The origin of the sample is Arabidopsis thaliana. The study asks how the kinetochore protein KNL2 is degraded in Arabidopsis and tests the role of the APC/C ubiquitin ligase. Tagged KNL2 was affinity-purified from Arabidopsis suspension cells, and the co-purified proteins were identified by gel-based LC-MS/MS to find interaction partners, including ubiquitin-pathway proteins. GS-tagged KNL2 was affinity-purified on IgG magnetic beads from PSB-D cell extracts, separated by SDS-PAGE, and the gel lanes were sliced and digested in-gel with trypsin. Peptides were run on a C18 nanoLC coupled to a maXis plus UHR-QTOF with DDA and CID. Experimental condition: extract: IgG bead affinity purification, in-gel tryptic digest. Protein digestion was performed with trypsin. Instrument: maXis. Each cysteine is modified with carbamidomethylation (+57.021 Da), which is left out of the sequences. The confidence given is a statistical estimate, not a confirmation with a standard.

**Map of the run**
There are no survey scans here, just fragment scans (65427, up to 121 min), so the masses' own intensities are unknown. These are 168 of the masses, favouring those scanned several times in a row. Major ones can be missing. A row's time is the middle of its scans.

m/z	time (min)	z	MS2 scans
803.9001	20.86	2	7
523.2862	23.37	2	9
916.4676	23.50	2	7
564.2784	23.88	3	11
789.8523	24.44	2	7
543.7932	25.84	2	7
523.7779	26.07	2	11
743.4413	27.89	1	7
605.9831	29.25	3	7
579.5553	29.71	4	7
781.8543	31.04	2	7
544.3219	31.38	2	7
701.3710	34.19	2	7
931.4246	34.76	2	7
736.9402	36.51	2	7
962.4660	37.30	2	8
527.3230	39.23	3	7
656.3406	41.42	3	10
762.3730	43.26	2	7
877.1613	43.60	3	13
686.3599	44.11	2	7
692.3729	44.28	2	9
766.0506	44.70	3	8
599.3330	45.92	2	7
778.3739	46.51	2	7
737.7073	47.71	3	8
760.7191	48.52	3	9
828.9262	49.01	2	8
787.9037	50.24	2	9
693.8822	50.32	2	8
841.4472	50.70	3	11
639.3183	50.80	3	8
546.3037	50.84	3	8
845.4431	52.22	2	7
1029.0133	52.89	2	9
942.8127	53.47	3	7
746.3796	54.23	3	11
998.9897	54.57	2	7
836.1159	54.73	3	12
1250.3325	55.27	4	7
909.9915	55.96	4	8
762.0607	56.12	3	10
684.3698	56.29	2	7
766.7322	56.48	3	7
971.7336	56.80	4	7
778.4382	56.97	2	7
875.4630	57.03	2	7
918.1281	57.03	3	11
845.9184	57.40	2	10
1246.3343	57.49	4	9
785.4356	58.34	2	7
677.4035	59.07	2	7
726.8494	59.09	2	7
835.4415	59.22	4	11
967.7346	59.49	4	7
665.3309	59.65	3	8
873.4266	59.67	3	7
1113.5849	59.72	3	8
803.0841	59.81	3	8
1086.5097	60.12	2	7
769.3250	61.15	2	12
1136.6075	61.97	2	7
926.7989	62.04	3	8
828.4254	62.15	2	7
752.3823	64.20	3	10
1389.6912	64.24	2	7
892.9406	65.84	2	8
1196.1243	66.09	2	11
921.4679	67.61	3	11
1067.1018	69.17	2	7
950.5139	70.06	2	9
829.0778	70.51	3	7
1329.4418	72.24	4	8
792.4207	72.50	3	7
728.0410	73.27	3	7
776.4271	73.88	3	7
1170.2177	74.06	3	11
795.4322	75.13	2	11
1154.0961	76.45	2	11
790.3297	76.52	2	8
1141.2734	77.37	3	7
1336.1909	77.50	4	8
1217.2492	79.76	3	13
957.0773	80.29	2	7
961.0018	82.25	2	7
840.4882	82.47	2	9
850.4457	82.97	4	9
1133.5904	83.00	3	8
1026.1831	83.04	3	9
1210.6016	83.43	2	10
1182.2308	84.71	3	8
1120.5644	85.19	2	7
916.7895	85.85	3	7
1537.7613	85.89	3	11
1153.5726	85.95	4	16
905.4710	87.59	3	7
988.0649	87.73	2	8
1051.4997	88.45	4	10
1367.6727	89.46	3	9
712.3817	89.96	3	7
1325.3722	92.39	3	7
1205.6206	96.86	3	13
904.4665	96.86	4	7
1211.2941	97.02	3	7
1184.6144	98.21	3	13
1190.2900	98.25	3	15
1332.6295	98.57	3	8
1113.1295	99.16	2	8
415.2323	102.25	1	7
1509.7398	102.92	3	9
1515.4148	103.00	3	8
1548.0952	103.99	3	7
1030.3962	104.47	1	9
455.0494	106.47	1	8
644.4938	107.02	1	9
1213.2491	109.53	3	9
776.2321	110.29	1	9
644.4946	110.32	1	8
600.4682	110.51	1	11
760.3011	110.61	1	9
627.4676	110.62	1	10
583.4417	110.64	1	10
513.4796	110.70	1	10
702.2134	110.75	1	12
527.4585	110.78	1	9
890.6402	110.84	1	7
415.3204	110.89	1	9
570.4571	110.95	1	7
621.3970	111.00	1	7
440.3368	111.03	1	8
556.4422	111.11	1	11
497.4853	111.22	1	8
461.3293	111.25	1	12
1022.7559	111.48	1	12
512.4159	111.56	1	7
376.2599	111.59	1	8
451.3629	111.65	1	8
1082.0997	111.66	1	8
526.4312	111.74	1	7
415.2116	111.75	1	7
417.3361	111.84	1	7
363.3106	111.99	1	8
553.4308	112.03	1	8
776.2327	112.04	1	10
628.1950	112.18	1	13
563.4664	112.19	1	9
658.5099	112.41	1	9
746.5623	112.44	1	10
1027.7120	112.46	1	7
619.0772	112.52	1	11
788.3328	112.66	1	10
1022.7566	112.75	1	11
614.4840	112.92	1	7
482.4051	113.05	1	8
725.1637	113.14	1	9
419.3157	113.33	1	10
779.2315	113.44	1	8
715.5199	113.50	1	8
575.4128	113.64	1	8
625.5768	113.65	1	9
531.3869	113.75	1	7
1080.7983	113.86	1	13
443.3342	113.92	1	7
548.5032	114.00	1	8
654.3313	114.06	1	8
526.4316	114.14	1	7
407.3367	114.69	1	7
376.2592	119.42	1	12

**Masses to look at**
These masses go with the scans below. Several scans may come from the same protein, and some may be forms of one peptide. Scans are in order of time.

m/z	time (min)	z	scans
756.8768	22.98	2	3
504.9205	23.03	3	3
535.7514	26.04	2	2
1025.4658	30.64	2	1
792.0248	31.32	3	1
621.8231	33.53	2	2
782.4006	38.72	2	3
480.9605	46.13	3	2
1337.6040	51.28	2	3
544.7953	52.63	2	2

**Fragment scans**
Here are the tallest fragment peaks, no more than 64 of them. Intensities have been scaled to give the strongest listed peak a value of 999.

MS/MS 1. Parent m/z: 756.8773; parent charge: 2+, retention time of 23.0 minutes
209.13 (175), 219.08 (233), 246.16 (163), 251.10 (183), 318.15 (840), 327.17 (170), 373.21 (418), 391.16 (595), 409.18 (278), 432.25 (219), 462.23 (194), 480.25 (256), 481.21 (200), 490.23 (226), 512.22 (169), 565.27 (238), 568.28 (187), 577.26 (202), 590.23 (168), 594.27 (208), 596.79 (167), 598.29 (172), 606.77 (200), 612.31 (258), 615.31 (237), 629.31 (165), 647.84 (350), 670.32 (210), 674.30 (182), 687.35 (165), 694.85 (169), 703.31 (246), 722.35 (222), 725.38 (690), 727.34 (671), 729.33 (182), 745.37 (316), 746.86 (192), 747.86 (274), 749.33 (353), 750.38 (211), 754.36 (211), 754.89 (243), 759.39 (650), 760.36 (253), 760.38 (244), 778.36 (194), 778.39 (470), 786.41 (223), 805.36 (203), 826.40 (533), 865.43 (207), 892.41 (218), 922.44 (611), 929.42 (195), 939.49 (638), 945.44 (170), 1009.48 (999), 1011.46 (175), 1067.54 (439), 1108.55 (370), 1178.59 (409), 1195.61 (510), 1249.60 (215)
Peak annotations: 612.31: y5; 727.34: y6; 826.40: y7; 939.49: y8; 1067.54: y9; 1195.61: y10; 647.84: y11^2; 219.08: b2; 318.15: b3; 687.35: b6; 786.41: b7; 1178.59: y10-17; 670.32: b6-17; 747.86: p-18^2; 481.21: int VDEH
Leading candidate: M[Oxidation]AVQQLVDEHQAK [99%]
Source protein: Protein CROWDED NUCLEI 1 (CRWN1, F4HRT5)

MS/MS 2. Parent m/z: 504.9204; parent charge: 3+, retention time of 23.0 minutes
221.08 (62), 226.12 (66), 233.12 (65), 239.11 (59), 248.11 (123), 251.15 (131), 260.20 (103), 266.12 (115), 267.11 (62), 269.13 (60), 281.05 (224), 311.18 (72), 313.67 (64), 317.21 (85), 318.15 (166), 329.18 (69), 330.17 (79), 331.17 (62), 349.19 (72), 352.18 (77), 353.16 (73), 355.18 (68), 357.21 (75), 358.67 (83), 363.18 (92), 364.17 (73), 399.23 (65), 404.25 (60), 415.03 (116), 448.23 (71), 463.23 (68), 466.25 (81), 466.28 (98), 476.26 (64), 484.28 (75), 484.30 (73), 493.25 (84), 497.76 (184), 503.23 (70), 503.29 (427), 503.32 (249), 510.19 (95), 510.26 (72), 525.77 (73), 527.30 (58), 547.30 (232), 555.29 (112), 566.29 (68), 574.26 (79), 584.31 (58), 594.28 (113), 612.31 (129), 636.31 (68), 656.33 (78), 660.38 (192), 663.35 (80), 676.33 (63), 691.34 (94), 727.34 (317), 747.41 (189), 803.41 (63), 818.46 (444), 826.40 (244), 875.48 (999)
Same neutral mass as scan 1, in a different charge state and at about the same time. The peaks in common include that scan's b3, y5, y6 and y7.
Peak annotations: 612.31: y5; 727.34: y6; 364.17: y6^2; 826.40: y7; 318.15: b3; 574.26: b5; 329.18: y3-17; 466.25: y4-17; 525.77: y9-17^2; 510.26: b5-64
Leading candidate: M[Oxidation]AVQQLVDEHQAK [90%]
Source protein: Protein CROWDED NUCLEI 1 (CRWN1, F4HRT5)

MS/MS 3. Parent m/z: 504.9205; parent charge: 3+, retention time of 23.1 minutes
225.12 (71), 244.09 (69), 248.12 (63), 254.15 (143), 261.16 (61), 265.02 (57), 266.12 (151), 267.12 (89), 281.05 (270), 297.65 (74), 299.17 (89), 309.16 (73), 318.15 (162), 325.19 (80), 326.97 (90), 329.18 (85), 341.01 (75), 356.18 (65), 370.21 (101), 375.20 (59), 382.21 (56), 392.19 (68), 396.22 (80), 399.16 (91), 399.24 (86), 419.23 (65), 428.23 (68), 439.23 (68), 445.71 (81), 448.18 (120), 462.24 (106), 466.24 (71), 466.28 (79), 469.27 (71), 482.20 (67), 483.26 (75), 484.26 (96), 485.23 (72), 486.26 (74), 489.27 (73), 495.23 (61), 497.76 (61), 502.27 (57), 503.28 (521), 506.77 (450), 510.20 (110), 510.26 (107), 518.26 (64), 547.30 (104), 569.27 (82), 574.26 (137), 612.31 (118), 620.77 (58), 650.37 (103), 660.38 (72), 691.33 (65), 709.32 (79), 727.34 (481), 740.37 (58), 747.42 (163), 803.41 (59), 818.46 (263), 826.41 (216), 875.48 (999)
The same precursor as scan 2 and at about the same time. Shared peaks include that scan's b3, b5, y5, y6 and y7.
Peak annotations: 612.31: y5; 727.34: y6; 826.41: y7; 318.15: b3; 574.26: b5; 329.18: y3-17; 466.24: y4-17; 297.65: y5-18^2; 709.32: y6-18; 254.15: b3-64; 382.21: b4-64
Leading candidate: M[Oxidation]AVQQLVDEHQAK [99%]
Source protein: Protein CROWDED NUCLEI 1 (CRWN1, F4HRT5)

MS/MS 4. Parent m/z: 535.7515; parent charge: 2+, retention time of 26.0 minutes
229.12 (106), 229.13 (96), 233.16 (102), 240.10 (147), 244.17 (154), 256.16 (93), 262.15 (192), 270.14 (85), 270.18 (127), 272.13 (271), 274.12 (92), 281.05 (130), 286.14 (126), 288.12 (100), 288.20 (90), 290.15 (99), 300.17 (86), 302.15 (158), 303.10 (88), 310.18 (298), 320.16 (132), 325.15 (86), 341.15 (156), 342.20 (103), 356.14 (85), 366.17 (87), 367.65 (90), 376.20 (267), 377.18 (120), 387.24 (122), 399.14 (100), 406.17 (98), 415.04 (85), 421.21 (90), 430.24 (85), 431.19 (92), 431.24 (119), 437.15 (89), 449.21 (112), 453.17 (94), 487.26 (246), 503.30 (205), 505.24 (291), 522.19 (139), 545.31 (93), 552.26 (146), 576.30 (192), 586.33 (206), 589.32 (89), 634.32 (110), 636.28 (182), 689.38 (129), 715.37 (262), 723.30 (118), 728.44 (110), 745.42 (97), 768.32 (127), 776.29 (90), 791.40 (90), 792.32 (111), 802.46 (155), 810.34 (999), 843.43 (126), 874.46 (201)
Peak annotations: 376.20: y3; 505.24: y4; 636.28: y5; 723.30: y6; 810.34: y7; 792.32: y7-18; 233.16: a2
Leading candidate: FLSSMESNR [99%]
Source protein: Protein CROWDED NUCLEI 1 (CRWN1, F4HRT5)

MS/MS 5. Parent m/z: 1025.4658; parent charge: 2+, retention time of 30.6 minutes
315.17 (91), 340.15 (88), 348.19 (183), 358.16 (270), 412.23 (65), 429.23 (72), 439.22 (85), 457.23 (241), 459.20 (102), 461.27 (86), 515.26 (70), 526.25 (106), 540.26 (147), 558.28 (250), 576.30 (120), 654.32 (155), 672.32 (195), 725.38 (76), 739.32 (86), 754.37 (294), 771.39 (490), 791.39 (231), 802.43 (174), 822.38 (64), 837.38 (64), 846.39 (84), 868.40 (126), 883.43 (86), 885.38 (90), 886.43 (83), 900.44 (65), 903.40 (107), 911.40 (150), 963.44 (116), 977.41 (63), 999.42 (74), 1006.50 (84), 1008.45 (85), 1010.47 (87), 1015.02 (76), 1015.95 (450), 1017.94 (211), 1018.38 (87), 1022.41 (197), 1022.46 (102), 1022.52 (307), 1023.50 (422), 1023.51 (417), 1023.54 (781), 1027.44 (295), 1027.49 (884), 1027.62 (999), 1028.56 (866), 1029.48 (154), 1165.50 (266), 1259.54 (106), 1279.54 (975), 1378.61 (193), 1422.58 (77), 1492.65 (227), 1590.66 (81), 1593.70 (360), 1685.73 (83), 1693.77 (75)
Peak annotations: 348.19: y3; 461.27: y4; 576.30: y5; 791.39: y7; 963.44: y9; 1165.50: y11; 1279.54: y12; 1378.61: y13; 1492.65: y14; 1593.70: y15; 911.40: y17^2; 358.16: b3; 457.23: b4; 558.28: b5; 672.32: b6; 771.39: b7; 1259.54: b12; 340.15: b3-18; 439.22: b4-18; 540.26: b5-18; 654.32: b6-18; 754.37: b7-17; 868.40: b8-17; 1685.73: b16-17; 429.23: a4; 315.17: int VTN
Leading candidate: EVEVTNVNSDGDQSDINSK [99%]
Source protein: Protein CROWDED NUCLEI 1 (CRWN1, F4HRT5)

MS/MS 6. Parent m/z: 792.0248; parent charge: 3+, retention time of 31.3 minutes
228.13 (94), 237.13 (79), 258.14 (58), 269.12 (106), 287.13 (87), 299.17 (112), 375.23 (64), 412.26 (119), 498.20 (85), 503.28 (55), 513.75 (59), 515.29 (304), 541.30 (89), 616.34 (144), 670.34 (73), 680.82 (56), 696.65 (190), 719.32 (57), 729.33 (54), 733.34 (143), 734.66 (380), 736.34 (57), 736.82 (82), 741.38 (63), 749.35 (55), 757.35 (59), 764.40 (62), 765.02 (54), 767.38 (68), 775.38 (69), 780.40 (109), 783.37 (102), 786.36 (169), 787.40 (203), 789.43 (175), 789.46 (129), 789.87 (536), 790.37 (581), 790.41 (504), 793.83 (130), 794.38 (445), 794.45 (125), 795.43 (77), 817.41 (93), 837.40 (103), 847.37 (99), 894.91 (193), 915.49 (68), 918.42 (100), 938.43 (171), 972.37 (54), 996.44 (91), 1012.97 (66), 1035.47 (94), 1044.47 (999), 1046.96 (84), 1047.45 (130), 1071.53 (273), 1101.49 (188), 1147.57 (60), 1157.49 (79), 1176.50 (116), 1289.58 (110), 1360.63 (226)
Peak annotations: 515.29: y5; 616.34: y6; 1147.57: y11; 837.40: y17^2; 894.91: y18^2; 938.43: y19^2; 1044.47: y21^2; 696.65: y21^3; 1101.49: y22^2; 734.66: y22^3; 287.13: b3; 1035.47: y21-18^2; 269.12: b3-18
Leading candidate: ATNPDSN[Deamidated]GSSHGTGLDM[Oxidation]VTPVSGR [90%]
Source protein: Protein CROWDED NUCLEI 1 (CRWN1, F4HRT5)

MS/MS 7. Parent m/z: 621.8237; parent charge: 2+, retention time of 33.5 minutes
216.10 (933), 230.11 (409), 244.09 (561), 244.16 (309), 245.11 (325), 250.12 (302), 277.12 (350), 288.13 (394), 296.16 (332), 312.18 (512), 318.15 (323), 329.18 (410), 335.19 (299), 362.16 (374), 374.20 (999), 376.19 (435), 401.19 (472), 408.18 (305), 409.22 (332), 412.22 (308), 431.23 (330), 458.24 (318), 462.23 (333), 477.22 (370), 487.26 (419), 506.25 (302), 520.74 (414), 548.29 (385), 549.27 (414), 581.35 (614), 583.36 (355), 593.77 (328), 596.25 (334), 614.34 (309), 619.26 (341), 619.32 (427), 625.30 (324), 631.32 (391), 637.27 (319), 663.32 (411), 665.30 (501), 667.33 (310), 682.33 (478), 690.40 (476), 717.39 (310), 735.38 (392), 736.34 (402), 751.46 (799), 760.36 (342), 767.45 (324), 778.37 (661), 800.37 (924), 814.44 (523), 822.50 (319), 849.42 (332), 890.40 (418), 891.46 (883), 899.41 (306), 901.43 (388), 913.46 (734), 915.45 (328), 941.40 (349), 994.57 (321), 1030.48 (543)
Peak annotations: 548.29: y4; 663.32: y5; 800.37: y6; 913.46: y7; 216.10: b2; 329.18: b3
Leading candidate: SQLLHDIEMR picked at isotope +1 [65%]
Source protein: Protein CROWDED NUCLEI 1 (CRWN1, F4HRT5), if the peptide is right

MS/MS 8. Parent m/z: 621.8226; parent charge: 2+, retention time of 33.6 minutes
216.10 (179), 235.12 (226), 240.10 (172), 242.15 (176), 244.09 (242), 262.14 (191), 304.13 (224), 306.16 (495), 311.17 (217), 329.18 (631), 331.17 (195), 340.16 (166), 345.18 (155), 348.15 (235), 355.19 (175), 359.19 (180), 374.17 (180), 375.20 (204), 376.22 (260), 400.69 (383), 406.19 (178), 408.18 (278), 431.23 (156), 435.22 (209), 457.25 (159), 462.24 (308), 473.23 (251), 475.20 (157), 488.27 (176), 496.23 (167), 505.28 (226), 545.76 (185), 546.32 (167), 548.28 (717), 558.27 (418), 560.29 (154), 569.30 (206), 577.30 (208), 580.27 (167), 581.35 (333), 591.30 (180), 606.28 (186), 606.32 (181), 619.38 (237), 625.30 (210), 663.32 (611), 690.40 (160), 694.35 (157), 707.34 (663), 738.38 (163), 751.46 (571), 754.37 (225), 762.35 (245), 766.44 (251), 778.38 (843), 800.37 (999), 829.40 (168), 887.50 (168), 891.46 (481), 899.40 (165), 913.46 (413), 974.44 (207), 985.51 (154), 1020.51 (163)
Peak annotations: 306.16: y2; 548.28: y4; 663.32: y5; 800.37: y6; 400.69: y6^2; 913.46: y7; 216.10: b2; 329.18: b3; 694.35: b6; 569.30: y9-17^2; 311.17: b3-18; 374.17: int IEM
Leading candidate: SQLLHDIEMR picked at isotope +1 [99%]
Source protein: Protein CROWDED NUCLEI 1 (CRWN1, F4HRT5)

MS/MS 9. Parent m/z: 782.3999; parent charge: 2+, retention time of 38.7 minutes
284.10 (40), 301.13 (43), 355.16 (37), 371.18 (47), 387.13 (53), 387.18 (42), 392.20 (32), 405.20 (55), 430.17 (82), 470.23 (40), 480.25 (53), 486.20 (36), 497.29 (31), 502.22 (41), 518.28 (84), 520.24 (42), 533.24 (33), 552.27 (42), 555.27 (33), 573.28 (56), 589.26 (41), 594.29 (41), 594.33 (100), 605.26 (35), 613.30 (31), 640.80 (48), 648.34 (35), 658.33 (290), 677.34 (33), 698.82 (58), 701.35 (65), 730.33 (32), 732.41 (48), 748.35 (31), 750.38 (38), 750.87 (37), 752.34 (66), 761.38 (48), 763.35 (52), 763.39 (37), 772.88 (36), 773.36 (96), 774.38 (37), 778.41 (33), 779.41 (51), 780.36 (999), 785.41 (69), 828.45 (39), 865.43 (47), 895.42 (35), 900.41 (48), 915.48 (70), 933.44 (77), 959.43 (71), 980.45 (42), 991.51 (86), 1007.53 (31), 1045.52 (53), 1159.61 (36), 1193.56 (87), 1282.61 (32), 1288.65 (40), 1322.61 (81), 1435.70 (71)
Peak annotations: 405.20: y3; 518.28: y4; 732.41: y6; 991.51: y8; 1193.56: y10; 1322.61: y11; 1435.70: y12; 573.28: b5; 933.44: b8; 1159.61: b10; 1288.65: b11; 387.18: y3-18; 555.27: b5-18
Leading candidate: KLESDMQTILEEK [99%]
Source protein: Protein CROWDED NUCLEI 1 (CRWN1, F4HRT5)

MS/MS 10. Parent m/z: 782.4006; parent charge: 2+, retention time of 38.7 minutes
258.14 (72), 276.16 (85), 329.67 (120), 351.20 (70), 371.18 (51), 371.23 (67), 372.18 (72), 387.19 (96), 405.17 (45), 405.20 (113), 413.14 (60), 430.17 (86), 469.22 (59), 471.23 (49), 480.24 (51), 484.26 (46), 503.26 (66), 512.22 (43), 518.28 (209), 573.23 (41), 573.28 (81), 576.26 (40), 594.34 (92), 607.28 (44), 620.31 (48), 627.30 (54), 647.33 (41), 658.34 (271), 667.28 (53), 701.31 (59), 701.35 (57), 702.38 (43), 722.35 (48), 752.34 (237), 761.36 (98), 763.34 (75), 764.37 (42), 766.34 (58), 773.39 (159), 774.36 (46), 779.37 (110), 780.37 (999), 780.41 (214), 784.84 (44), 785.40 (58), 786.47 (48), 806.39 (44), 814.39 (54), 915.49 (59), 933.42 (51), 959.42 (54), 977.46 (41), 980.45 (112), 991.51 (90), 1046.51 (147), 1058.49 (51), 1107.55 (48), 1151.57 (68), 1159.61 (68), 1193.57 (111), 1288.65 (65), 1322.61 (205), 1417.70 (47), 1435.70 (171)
The same precursor as scan 9 and at about the same time. Recurring here: scan 9's b10, b11, y3, y4, y8, y10, y11 and y12.
Peak annotations: 276.16: y2; 405.20: y3; 518.28: y4; 991.51: y8; 1193.57: y10; 1322.61: y11; 1435.70: y12; 371.23: b3; 573.28: b5; 933.42: b8; 1046.51: b9; 1159.61: b10; 1288.65: b11; 1417.70: b12; 258.14: y2-18; 387.19: y3-18; 773.39: p-18^2
Leading candidate: KLESDMQTILEEK [99%]
Source protein: Protein CROWDED NUCLEI 1 (CRWN1, F4HRT5)

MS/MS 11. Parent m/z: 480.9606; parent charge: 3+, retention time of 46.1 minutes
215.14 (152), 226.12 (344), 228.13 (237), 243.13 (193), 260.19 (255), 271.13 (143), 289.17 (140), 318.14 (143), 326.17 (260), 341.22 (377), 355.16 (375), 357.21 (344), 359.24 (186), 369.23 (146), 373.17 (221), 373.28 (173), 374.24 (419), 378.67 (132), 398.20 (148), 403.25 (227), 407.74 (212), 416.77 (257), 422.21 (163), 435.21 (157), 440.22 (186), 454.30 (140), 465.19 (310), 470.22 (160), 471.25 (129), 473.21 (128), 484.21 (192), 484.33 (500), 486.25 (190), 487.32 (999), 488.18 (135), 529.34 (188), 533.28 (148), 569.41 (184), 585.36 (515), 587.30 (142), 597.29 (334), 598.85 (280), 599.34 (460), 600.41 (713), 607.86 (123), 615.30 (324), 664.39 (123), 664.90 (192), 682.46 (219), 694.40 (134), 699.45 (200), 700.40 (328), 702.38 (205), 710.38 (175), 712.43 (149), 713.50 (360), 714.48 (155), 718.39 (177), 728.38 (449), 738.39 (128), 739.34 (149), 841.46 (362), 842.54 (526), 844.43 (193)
Peak annotations: 260.19: y2; 374.24: y3; 487.32: y4; 600.41: y5; 713.50: y6; 842.54: y7; 607.86: y10^2; 664.39: y11^2; 471.25: b4; 599.34: b5; 728.38: b6; 841.46: b7; 357.21: y3-17; 598.85: y10-18^2; 710.38: b6-18; 341.22: int ILN; 486.25: int LEDK
Leading candidate: LLEDKEIILNLK [99%]
Source protein: Protein CROWDED NUCLEI 1 (CRWN1, F4HRT5)

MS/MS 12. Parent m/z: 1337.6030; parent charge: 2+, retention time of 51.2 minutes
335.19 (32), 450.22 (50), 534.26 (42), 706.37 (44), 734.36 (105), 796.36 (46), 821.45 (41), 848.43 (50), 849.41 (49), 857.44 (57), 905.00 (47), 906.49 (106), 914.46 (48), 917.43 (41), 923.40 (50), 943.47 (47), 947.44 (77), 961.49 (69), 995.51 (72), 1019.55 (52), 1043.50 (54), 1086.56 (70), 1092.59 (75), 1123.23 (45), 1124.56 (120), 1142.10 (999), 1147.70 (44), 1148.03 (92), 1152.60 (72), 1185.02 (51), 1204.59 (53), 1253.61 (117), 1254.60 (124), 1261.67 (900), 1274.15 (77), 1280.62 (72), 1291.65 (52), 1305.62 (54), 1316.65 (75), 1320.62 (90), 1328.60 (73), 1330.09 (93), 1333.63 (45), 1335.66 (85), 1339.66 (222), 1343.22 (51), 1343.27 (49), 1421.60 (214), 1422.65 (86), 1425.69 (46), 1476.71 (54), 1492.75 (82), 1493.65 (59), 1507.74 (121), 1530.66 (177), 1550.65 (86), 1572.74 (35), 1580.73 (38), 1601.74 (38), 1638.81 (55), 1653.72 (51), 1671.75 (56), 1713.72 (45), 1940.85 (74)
Peak annotations: 335.19: y3; 450.22: y4; 1421.60: y13; 1550.65: y14; 1713.72: y15; 1940.85: y17; 534.26: b5; 734.36: b7; 848.43: b8; 961.49: b9; 1124.56: b10; 1253.61: b11; 1333.63: b12-17; 706.37: a7; 1328.60: p-18^2; 1254.60: b11 M+1
Leading candidate: ALYGESINLYEPNDSTENVDDSTK [90%]
Source protein: Protein CROWDED NUCLEI 1 (CRWN1, F4HRT5)

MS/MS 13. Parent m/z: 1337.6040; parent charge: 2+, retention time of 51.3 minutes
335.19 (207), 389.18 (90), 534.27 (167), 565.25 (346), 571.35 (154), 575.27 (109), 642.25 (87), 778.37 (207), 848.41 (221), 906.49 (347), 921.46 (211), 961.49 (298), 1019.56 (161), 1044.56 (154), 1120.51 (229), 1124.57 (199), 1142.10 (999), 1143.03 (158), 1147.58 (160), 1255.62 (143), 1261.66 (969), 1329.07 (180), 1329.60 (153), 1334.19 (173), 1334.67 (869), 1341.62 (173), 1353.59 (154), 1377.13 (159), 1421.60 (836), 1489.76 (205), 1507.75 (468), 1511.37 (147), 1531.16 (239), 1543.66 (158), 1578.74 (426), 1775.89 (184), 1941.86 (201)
The same precursor as scan 12 and at about the same time. Shared peaks include that scan's b9, b10, y3 and y13.
Peak annotations: 335.19: y3; 565.25: y5; 778.37: y7; 1421.60: y13; 848.41: b8; 961.49: b9; 1124.57: b10; 1329.07: p-17^2
Leading candidate: ALYGESINLYEPNDSTENVDDSTK [90%]
Source protein: Protein CROWDED NUCLEI 1 (CRWN1, F4HRT5)

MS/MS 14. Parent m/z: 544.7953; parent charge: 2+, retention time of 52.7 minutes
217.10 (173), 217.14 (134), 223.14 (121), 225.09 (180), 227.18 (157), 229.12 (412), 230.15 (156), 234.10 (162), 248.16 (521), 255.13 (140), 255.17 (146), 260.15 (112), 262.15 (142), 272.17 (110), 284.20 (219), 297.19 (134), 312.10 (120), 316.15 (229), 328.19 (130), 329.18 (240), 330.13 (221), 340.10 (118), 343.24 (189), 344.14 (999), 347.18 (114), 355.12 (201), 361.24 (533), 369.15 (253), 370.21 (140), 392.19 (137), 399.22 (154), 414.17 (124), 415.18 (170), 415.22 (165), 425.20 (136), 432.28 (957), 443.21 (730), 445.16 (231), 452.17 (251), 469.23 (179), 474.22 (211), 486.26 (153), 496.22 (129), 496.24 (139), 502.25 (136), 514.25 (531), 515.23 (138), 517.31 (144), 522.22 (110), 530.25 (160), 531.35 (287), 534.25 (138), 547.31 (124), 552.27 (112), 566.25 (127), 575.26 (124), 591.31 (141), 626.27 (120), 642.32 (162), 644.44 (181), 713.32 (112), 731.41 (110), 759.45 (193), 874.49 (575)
Peak annotations: 248.16: y2; 361.24: y3; 432.28: y4; 531.35: y5; 644.44: y6; 759.45: y7; 874.49: y8; 330.13: b3; 445.16: b4; 230.15: y2-18; 343.24: y3-18; 284.20: int LVA; 328.19: int DLV; 344.14: int DDL; 399.22: int DLVA; 443.21: int VDDL
Leading candidate: DVDDLVALTK [99%]
Source protein: Protein CROWDED NUCLEI 1 (CRWN1, F4HRT5)

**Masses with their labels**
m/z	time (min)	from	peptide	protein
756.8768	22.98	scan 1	M[Oxidation]AVQQLVDEHQAK	CRWN1
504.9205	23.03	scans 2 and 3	M[Oxidation]AVQQLVDEHQAK	CRWN1
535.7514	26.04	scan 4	FLSSMESNR	CRWN1
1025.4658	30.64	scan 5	EVEVTNVNSDGDQSDINSK	CRWN1
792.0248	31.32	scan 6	ATNPDSN[Deamidated]GSSHGTGLDM[Oxidation]VTPVSGR	CRWN1
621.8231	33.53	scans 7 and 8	SQLLHDIEMR picked at isotope +1	CRWN1
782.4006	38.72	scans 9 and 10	KLESDMQTILEEK	CRWN1
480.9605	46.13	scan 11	LLEDKEIILNLK	CRWN1
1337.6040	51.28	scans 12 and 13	ALYGESINLYEPNDSTENVDDSTK	CRWN1
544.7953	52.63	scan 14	DVDDLVALTK	CRWN1

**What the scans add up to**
- Scans 1, 2, 3, 4, 5, 6, 8, 9, 10, 11, 12, 13 and 14: 9 peptides of Protein CROWDED NUCLEI 1 (CRWN1, F4HRT5). These scans cover residues 17-40, 336-348, 441-452, 605-614, 617-629, 696-705, 721-729, 857-875 and 918-941 of its 1132 residues. Scan 7 may belong here too.